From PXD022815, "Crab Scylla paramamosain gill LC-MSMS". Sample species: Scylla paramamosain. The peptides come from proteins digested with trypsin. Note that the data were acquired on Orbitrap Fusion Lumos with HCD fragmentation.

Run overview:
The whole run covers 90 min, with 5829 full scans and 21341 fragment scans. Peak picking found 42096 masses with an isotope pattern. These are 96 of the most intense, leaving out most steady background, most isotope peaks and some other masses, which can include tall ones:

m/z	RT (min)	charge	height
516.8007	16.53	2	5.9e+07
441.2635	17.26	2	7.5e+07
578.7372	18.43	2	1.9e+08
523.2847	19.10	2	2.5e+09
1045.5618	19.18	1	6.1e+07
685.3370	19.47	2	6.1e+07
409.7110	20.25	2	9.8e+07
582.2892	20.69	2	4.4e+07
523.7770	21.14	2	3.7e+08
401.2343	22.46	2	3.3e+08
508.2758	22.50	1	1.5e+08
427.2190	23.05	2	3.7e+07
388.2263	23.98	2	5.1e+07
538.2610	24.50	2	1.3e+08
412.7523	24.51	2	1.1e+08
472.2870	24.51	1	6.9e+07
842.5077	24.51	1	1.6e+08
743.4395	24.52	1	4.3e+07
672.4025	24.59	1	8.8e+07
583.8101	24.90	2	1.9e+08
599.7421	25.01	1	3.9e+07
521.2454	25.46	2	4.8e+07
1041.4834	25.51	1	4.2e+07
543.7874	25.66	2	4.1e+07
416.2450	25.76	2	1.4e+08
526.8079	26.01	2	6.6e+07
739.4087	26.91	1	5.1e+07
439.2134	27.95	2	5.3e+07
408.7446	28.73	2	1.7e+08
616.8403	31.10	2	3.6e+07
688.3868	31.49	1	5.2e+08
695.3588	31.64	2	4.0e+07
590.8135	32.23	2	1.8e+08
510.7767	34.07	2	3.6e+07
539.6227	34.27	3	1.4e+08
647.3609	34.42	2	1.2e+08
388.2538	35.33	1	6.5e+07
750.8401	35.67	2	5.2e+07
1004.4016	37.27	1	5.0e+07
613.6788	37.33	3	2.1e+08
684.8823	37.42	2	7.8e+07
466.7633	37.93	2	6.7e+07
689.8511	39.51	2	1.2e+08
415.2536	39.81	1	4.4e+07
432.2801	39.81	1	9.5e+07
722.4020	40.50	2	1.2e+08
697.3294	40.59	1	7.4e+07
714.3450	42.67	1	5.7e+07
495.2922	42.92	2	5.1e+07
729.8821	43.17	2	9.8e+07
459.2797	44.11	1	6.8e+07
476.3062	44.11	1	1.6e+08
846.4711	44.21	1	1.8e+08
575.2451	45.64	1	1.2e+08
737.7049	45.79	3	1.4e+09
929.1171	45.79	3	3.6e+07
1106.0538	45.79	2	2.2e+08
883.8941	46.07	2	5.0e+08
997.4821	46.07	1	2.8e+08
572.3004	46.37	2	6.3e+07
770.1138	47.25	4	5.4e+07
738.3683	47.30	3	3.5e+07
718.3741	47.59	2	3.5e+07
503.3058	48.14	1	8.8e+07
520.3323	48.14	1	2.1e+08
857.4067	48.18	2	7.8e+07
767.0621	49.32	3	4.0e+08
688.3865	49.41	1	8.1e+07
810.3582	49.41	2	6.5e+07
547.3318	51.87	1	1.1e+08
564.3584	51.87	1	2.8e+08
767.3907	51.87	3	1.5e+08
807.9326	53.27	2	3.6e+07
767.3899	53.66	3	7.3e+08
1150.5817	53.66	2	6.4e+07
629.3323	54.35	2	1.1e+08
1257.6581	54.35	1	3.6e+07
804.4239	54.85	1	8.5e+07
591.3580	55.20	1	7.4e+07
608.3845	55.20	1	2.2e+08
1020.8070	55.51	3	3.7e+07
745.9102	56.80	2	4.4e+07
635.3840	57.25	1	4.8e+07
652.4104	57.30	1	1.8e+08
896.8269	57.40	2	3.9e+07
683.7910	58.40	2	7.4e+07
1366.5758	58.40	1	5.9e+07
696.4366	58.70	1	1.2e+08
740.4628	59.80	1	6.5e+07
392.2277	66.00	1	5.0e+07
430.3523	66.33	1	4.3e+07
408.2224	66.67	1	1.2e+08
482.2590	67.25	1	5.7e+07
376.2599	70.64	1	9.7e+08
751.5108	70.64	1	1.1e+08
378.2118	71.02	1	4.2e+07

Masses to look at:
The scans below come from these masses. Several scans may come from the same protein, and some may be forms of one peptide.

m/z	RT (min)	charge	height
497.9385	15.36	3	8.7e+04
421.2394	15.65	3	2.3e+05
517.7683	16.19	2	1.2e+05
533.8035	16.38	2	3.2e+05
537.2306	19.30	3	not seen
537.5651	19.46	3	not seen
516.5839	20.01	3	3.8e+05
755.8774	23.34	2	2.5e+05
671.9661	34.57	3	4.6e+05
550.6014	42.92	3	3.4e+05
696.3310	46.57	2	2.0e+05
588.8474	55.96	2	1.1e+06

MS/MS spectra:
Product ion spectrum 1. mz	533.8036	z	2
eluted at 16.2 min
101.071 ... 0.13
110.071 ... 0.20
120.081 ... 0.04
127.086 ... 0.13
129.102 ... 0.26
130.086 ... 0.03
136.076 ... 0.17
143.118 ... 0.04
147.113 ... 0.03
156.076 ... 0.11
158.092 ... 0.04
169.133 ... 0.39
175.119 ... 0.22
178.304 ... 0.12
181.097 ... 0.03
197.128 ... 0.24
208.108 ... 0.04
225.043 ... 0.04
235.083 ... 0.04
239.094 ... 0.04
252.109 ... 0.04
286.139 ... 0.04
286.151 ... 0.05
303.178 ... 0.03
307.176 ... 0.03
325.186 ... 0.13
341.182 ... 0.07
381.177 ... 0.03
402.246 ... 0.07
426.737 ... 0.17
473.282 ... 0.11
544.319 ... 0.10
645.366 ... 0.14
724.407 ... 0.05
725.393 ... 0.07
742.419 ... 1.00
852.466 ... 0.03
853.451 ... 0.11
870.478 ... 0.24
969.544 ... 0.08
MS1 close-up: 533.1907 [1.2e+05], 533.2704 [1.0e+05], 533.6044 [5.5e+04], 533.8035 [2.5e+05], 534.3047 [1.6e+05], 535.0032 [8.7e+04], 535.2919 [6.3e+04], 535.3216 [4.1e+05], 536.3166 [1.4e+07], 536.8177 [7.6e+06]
Interpretation: PVQPTAAVQR [secure]
Protein: Uncharacterized protein (O3P69_020269, A0AAW0TKJ5)
Assigned peaks: 101.071: imm. Q, 158.092: y1-NH3, 169.133: a2, 175.119: y1, 197.128: b2, 286.151: y2-NH3, 303.178: y2, 307.176: b3-H2O, 325.186: b3, 341.182: int. PTAA, 402.246: y3, 426.737: y8-H2O^2, 473.282: y4, 544.319: y5, 645.366: y6, 724.407: y7-H2O, 725.393: y7-NH3, 742.419: y7, 852.466: y8-H2O, 853.451: y8-NH3, 870.478: y8, 969.544: y9

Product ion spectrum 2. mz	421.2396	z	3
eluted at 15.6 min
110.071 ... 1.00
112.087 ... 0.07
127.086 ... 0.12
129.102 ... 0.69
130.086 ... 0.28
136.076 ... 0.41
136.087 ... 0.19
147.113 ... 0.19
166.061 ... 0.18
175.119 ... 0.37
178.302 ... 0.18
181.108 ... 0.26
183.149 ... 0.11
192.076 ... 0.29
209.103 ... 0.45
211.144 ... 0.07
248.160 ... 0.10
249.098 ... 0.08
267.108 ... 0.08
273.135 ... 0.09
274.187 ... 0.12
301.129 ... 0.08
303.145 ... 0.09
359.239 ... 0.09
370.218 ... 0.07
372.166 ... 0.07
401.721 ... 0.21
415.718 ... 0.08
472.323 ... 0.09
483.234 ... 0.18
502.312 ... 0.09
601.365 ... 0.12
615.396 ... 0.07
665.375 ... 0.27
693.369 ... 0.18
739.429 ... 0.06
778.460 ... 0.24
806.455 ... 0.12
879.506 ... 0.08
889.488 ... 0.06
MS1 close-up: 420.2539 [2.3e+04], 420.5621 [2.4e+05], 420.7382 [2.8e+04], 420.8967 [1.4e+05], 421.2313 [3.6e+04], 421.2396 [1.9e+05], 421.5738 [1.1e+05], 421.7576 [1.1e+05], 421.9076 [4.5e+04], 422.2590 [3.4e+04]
Interpretation: AHYYRPILTK [favoured]
Protein: NADH dehydrogenase [ubiquinone] 1 beta subcomplex subunit 5, mitochondrial (O3P69_011202, A0AAW0ST60), if the peptide is right
Assigned peaks: 110.071: imm. H, 112.087: imm. R-NH3, 129.102: y1-H2O, 130.086: y1-NH3, 136.076: imm. Y, 147.113: y1, 181.108: a2, 209.103: b2, 248.160: y2, 372.166: b3, 483.234: int. YYR

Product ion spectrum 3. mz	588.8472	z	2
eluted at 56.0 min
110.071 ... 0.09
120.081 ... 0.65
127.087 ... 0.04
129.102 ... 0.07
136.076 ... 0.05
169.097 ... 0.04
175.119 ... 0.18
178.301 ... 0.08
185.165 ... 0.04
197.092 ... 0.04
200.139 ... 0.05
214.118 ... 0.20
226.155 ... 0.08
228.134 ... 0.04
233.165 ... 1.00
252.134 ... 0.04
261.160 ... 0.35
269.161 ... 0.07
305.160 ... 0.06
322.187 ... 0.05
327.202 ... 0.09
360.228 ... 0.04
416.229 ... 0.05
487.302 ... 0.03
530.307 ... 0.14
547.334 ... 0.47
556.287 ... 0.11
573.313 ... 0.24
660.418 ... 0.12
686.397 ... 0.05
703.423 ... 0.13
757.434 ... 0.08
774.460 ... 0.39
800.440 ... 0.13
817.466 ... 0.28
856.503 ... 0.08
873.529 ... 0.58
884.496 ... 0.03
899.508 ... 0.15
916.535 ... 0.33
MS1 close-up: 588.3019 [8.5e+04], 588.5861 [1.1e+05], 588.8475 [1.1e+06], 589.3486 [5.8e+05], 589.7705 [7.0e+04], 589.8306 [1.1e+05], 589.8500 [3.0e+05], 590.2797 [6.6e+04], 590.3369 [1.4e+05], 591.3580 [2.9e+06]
Interpretation: FIVNLPK[+43.0058]FR [outside chance]; [+43.0058]-FIVNLPKFR [outside chance]
Protein: Proteasome subunit beta (O3P69_002124, A0AAW0V606), if the peptide is right
Assigned peaks for the leading candidate: 120.081: imm. F, 175.119: y1, 200.139: int. NL-CO, 214.118: int. VN, 228.134: int. NL, 233.165: a2, 261.160: b2, 269.161: int. PK[+43.0058], 305.160: y2-NH3, 322.187: y2, 327.202: int. IVN, 360.228: b3, 416.229: int. PK[+43.0058]F, 573.313: y4-NH3, 686.397: y5-NH3, 703.423: y5, 800.440: y6-NH3, 817.466: y6, 899.508: y7-NH3, 916.535: y7

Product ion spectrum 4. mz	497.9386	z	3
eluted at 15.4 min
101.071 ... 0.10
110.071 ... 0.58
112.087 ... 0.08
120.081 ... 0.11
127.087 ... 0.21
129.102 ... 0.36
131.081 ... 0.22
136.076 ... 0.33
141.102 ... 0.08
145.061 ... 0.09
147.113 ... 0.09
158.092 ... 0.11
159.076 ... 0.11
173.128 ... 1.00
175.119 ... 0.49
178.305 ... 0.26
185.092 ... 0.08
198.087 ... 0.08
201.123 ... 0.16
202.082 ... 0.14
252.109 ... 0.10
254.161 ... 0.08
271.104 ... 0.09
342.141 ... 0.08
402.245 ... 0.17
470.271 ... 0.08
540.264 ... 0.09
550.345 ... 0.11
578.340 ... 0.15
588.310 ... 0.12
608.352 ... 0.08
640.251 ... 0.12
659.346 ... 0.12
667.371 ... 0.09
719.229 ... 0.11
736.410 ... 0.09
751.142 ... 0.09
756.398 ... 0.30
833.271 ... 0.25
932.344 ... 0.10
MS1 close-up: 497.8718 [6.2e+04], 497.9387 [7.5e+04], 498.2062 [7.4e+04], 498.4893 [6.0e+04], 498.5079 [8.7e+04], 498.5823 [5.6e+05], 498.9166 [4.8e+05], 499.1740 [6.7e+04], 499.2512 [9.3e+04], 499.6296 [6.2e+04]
Interpretation: SAPRPVQPAADVQR [secure]
Protein: Uncharacterized protein (O3P69_020269, A0AAW0TKJ5)
Assigned peaks: 101.071: imm. Q, 112.087: imm. R-NH3, 131.081: a2, 158.092: y1-NH3, 159.076: b2, 175.119: y1, 402.245: y3, 578.340: int. PRPVQ, 588.310: y5, 608.352: b6, 659.346: y6, 667.371: y12^2, 736.410: b7, 756.398: y7

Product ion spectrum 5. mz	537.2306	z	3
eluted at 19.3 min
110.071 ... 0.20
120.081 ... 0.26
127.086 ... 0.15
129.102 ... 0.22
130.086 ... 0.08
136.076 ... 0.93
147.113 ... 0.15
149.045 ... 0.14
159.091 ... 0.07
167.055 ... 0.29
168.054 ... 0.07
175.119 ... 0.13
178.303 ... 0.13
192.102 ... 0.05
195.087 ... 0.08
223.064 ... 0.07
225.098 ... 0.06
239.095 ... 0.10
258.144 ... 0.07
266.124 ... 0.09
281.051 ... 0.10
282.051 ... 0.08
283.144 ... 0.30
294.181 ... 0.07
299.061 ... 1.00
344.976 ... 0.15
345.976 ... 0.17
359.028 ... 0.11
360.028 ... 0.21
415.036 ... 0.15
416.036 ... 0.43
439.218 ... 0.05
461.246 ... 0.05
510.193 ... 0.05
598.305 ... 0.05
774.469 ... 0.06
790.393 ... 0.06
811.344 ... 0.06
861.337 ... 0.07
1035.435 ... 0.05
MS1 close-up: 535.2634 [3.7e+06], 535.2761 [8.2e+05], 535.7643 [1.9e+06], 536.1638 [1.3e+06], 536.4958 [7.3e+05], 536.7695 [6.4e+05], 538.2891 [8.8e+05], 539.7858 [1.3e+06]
Interpretation: YFYTSHQEDYEK [probable]
Protein: NADH dehydrogenase [ubiquinone] 1 beta subcomplex subunit 5, mitochondrial (O3P69_011202, A0AAW0ST60)
Assigned peaks: 110.071: imm. H, 120.081: imm. F, 129.102: y1-H2O, 130.086: y1-NH3, 136.076: imm. Y, 147.113: y1, 258.144: y2-H2O, 283.144: a2, 439.218: y3, 510.193: int. HQED, 811.344: y6, 1035.435: y8

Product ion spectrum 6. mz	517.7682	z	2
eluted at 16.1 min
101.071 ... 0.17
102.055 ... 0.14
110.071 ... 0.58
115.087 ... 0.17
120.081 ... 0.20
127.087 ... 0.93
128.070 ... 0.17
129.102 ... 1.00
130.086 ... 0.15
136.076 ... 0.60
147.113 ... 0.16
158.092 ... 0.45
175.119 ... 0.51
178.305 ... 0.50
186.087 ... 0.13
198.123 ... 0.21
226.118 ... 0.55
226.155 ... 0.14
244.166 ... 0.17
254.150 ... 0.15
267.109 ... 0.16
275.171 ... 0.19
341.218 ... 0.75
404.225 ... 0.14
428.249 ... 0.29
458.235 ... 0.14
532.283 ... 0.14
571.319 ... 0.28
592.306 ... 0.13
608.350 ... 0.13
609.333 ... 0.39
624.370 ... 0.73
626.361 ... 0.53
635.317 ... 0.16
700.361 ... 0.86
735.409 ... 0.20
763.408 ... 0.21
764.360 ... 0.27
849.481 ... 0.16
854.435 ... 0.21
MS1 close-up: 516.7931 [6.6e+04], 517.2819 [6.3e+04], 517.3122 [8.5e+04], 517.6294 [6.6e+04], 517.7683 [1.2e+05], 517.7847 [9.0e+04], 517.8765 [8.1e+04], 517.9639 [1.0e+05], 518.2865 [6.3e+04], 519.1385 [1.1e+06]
Interpretation: VK[+43.0058]ELM[+15.9949]AER [outside chance]; [+43.0058]-VKELM[+15.9949]AER [outside chance]
Protein: NADH dehydrogenase [ubiquinone] 1 beta subcomplex subunit 5, mitochondrial (O3P69_011202, A0AAW0ST60), if the peptide is right
Assigned peaks for the leading candidate: 102.055: imm. E, 158.092: y1-NH3, 175.119: y1, 254.150: b2-NH3, 458.235: y4-CH4SO, 571.319: y5-CH4SO, 635.317: y5, 700.361: y6-CH4SO, 764.360: y6

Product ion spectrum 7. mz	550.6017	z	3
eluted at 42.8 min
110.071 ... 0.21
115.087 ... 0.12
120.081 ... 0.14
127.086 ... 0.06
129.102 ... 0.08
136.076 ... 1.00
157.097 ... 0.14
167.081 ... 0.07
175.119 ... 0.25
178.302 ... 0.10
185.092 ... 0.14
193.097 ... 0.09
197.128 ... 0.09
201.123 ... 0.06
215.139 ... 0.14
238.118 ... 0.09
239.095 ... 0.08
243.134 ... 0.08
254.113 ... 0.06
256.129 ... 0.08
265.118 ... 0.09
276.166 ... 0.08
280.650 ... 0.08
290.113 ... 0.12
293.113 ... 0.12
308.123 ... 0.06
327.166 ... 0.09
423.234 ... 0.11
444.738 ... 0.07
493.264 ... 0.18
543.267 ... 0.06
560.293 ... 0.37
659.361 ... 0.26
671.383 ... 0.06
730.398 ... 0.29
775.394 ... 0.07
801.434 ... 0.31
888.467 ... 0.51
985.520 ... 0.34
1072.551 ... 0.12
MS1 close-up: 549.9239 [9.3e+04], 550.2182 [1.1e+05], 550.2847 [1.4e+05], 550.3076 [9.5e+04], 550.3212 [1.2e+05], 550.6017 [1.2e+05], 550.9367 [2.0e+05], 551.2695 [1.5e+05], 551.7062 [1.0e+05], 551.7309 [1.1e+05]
Interpretation: N[+0.9840]GYELSPSAAVHFTR [probable]
Protein: Proteasome subunit beta (O3P69_002124, A0AAW0V606)
Assigned peaks: 110.071: imm. H, 120.081: imm. F, 136.076: imm. Y, 157.097: int. SP-CO, 167.081: int. SP-H2O, 175.119: y1, 185.092: int. SP, 201.123: int. LS, 215.139: int. EL-CO, 238.118: int. PSA-H2O, 243.134: int. EL, 256.129: int. PSA, 265.118: int. YE-CO, 276.166: y2, 280.650: y4^2, 293.113: int. YE, 308.123: a3, 327.166: int. PSAA, 423.234: y3, 444.738: y8^2, 493.264: y9^2, 543.267: y4-NH3, 560.293: y4, 659.361: y5, 730.398: y6, 801.434: y7, 888.467: y8, 985.520: y9, 1072.551: y10

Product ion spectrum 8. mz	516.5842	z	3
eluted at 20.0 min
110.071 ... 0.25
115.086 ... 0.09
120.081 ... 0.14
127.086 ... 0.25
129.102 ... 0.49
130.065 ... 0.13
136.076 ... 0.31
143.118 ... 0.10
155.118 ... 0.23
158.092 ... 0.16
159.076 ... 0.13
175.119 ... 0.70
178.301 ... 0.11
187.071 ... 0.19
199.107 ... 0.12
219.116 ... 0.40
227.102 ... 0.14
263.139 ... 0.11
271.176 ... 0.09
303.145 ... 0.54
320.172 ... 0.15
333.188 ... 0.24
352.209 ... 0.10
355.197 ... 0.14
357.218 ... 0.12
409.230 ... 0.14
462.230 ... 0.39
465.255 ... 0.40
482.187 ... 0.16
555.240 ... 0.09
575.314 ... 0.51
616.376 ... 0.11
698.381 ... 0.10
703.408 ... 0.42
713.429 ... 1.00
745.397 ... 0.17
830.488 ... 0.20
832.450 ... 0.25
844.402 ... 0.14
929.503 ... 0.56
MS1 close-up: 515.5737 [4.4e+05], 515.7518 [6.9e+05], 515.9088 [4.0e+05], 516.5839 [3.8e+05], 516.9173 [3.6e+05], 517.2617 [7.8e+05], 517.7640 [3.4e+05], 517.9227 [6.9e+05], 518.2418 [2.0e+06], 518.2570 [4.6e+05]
Interpretation: M[+15.9949]VDAADPEKIEASR [secure]
Protein: ADP-ribosylation factor-like protein 8B-A (O3P69_009327, A0AAW0TAY4)
Assigned peaks: 158.092: y1-NH3, 159.076: int. AS, 175.119: y1, 187.071: int. DA, 199.107: int. PE-CO, 219.116: a2, 227.102: int. PE, 333.188: y3, 352.209: y6^2, 355.197: int. PEK, 462.230: y4, 465.255: y8^2, 555.240: b6-CH4SO, 575.314: y5, 703.408: y6, 832.450: y7, 929.503: y8

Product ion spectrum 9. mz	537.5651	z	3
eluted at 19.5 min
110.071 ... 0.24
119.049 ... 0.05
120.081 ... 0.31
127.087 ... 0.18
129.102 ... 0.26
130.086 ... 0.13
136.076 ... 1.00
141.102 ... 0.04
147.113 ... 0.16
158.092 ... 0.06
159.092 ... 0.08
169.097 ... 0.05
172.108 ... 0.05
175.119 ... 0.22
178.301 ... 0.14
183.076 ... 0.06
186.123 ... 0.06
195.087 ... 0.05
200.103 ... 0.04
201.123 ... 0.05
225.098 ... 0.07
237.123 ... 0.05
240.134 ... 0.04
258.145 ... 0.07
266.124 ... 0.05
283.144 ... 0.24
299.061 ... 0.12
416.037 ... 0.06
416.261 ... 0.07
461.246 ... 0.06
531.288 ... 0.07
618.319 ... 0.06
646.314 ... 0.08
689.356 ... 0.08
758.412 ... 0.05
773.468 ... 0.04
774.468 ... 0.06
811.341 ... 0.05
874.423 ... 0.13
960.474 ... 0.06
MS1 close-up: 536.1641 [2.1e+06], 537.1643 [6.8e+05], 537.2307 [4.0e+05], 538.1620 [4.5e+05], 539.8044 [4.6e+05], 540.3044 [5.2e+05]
Interpretation: YFYTSHQEDYEK picked at isotope +1 [uncertain]
Protein: NADH dehydrogenase [ubiquinone] 1 beta subcomplex subunit 5, mitochondrial (O3P69_011202, A0AAW0ST60), if the peptide is right
Assigned peaks: 110.071: imm. H, 120.081: imm. F, 129.102: y1-H2O, 130.086: y1-NH3, 136.076: imm. Y, 147.113: y1, 225.098: int. SH, 258.145: y2-H2O, 266.124: int. HQ, 283.144: a2, 811.341: y6

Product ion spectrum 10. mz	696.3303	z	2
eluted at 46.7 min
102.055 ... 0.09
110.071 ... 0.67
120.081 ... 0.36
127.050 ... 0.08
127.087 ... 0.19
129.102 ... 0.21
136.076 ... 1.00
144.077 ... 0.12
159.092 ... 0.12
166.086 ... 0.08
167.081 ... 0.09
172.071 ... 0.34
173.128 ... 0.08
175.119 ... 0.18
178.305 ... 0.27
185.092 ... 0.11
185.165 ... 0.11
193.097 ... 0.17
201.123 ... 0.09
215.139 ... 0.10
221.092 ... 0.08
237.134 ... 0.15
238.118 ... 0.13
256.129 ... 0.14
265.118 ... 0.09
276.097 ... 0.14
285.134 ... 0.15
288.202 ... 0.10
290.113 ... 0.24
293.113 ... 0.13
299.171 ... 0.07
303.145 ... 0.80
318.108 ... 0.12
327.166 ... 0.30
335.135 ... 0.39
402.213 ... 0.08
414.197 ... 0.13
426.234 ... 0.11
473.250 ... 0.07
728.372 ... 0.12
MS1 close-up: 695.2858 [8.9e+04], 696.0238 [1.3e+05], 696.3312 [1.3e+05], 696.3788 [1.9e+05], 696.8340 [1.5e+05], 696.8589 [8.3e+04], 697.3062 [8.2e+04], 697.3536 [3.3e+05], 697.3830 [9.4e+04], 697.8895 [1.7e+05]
Interpretation: NGYELSPSAAVHF [secure]
Protein: Proteasome subunit beta (O3P69_002124, A0AAW0V606)
Assigned peaks: 102.055: imm. E, 110.071: imm. H, 120.081: imm. F, 136.076: imm. Y, 144.077: a2, 166.086: y1, 167.081: int. SP-H2O, 172.071: b2, 173.128: int. LS-CO, 185.092: int. SP, 193.097: int. GY-CO, 201.123: int. LS, 221.092: int. GY, 237.134: int. VH, 238.118: int. PSA-H2O, 256.129: int. PSA, 265.118: int. YE-CO, 285.134: y2-H2O, 293.113: int. YE, 303.145: y2, 318.108: b3-NH3, 327.166: int. PSAA, 335.135: b3, 402.213: y3, 426.234: int. PSAAV, 473.250: y4, 728.372: y7

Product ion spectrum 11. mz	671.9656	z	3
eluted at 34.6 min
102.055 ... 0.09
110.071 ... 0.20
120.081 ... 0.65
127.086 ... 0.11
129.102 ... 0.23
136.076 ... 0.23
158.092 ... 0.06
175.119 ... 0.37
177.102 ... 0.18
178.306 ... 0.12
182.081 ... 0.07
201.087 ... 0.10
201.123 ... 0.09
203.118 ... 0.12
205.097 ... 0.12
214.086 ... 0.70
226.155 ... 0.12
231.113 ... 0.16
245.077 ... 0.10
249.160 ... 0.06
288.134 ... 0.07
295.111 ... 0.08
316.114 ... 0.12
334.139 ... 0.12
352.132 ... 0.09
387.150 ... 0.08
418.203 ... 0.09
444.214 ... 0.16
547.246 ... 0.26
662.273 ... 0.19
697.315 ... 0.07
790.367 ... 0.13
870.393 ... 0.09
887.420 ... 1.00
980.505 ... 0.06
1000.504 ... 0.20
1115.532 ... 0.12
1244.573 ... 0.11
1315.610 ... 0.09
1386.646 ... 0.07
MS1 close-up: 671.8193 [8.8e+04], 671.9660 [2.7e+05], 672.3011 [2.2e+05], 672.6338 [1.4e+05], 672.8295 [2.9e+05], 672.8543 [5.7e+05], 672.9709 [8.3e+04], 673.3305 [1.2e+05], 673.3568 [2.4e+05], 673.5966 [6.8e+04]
Interpretation: unidentified

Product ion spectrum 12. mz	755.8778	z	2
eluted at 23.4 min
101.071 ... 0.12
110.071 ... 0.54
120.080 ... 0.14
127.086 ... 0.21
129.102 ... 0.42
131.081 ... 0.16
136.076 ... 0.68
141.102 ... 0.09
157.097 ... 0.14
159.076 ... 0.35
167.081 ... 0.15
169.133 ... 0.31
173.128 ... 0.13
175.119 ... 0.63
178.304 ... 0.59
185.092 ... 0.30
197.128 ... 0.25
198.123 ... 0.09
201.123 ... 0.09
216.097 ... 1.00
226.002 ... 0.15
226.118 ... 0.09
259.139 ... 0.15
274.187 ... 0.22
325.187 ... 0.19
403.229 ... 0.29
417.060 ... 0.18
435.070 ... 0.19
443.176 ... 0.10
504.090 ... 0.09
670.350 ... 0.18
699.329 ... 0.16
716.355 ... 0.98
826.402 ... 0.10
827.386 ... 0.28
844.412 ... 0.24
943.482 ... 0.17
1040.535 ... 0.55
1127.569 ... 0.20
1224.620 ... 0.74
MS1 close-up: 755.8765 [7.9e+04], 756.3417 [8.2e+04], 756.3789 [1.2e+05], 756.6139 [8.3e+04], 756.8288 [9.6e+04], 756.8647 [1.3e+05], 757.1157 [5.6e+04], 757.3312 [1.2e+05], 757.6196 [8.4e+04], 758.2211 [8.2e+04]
Interpretation: SAGAPSPVQPTDEVR [secure]
Protein: Uncharacterized protein (O3P69_020269, A0AAW0TKJ5)
Assigned peaks: 101.071: imm. Q, 131.081: a2, 157.097: int. PS-CO, 159.076: b2, 167.081: int. PS-H2O, 169.133: int. PV-CO, 175.119: y1, 185.092: int. PS, 197.128: int. PV, 198.123: int. QP-CO, 216.097: b3, 226.118: int. QP, 274.187: y2, 325.187: int. PVQ, 403.229: y3, 443.176: int. PTDE, 699.329: y6-NH3, 716.355: y6, 826.402: y7-H2O, 827.386: y7-NH3, 844.412: y7, 943.482: y8, 1040.535: y9, 1127.569: y10, 1224.620: y11

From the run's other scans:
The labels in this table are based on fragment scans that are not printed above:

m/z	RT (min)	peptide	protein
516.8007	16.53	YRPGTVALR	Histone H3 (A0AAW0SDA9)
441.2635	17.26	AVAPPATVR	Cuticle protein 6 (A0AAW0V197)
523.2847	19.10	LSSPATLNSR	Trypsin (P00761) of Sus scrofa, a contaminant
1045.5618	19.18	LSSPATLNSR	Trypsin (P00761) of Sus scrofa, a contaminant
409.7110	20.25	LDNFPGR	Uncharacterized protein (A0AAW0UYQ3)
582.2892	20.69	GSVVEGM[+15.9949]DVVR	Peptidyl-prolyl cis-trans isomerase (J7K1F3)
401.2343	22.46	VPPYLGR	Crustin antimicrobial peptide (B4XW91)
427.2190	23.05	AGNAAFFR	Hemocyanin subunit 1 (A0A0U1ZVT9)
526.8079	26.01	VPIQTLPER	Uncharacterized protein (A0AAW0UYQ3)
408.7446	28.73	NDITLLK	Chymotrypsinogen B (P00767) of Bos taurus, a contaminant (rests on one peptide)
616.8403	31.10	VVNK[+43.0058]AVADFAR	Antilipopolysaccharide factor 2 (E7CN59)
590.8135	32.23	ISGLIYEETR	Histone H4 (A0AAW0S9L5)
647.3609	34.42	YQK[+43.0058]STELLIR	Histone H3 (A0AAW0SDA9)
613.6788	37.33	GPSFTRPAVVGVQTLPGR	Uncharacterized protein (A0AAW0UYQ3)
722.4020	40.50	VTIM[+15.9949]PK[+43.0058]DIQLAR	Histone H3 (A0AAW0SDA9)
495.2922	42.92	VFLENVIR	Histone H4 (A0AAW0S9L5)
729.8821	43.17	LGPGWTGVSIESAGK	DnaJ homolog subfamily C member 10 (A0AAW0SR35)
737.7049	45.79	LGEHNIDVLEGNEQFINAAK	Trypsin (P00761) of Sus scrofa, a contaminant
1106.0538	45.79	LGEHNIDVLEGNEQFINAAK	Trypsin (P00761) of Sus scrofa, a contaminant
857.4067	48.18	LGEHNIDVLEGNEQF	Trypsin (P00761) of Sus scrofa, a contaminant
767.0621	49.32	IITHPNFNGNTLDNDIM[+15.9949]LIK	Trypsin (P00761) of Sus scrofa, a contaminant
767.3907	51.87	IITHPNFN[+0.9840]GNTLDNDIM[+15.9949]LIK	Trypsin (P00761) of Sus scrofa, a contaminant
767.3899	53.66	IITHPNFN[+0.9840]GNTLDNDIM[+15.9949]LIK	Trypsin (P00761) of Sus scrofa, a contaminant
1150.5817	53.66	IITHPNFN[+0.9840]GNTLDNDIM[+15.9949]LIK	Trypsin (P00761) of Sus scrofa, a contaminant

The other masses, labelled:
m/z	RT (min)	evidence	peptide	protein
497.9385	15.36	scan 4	SAPRPVQPAADVQR	Uncharacterized protein (A0AAW0TKJ5)
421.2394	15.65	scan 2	AHYYRPILTK (uncertain)	NADH dehydrogenase [ubiquinone] 1 beta subcomplex subunit 5, mitochondrial (A0AAW0ST60), if the peptide is right
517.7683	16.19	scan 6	VK[+43.0058]ELM[+15.9949]AER (only a guess)	NADH dehydrogenase [ubiquinone] 1 beta subcomplex subunit 5, mitochondrial (A0AAW0ST60), if the peptide is right
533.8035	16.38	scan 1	PVQPTAAVQR	Uncharacterized protein (A0AAW0TKJ5)
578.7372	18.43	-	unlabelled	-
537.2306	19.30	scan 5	YFYTSHQEDYEK	NADH dehydrogenase [ubiquinone] 1 beta subcomplex subunit 5, mitochondrial (A0AAW0ST60)
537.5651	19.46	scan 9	YFYTSHQEDYEK picked at isotope +1 (uncertain)	NADH dehydrogenase [ubiquinone] 1 beta subcomplex subunit 5, mitochondrial (A0AAW0ST60), if the peptide is right
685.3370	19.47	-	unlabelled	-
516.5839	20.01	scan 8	M[+15.9949]VDAADPEKIEASR	ADP-ribosylation factor-like protein 8B-A (A0AAW0TAY4)
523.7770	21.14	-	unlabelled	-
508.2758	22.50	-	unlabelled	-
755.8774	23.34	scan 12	SAGAPSPVQPTDEVR	Uncharacterized protein (A0AAW0TKJ5)
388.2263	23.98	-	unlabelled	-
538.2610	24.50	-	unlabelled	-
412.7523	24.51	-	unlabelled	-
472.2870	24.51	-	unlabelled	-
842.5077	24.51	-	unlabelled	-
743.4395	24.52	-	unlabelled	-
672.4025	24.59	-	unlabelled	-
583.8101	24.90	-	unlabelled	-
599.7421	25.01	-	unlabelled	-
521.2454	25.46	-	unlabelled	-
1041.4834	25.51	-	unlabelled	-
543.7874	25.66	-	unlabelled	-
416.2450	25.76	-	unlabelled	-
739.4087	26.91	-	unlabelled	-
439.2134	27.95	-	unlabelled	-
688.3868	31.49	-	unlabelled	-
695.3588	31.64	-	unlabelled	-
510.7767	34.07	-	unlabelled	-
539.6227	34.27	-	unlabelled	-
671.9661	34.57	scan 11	unlabelled	-
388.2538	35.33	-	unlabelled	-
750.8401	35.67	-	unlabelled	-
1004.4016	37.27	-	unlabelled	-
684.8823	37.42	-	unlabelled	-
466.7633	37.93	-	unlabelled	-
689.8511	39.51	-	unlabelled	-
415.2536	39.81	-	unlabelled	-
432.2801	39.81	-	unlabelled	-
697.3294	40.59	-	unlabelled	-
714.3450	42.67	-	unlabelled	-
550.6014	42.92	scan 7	N[+0.9840]GYELSPSAAVHFTR	Proteasome subunit beta (A0AAW0V606)
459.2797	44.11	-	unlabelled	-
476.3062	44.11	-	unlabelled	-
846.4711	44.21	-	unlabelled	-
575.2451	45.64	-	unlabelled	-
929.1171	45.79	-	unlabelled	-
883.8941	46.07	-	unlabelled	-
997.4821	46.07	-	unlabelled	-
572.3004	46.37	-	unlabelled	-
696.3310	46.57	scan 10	NGYELSPSAAVHF	Proteasome subunit beta (A0AAW0V606)
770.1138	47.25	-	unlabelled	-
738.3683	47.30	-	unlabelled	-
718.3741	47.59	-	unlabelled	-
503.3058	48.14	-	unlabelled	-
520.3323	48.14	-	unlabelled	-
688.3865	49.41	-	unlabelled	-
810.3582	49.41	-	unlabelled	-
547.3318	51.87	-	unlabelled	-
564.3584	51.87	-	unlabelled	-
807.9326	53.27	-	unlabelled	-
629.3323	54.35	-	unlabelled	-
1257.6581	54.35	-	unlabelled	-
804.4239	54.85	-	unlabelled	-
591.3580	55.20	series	probably an ethoxylated polymer, one of a series 44.026 Da apart in neutral mass	-
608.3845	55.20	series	probably an ethoxylated polymer, one of a series 44.026 Da apart in neutral mass	-
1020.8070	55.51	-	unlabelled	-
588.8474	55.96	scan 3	FIVNLPK[+43.0058]FR (only a guess)	Proteasome subunit beta (A0AAW0V606), if the peptide is right
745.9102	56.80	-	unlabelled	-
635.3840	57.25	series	probably an ethoxylated polymer, one of a series 44.026 Da apart in neutral mass	-
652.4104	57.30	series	probably an ethoxylated polymer, one of a series 44.026 Da apart in neutral mass	-
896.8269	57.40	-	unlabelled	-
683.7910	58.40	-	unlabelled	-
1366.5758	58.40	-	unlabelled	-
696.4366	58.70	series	probably an ethoxylated polymer, one of a series 44.026 Da apart in neutral mass	-
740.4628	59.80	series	probably an ethoxylated polymer, one of a series 44.026 Da apart in neutral mass	-
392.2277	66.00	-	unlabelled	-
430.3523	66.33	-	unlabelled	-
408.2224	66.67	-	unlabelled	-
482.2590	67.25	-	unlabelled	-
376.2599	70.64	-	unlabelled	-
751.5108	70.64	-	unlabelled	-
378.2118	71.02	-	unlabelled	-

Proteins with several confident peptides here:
- Scans 1, 4 and 12: 3 peptides of Uncharacterized protein (O3P69_020269, A0AAW0TKJ5). These scans cover residues 266-275, 786-800 and 1289-1302 of its 1414 residues.
- Scans 7 and 10: 2 peptides of Proteasome subunit beta (O3P69_002124, A0AAW0V606). These scans cover residues 121-135 of its 252 residues. Scan 3 may belong here too.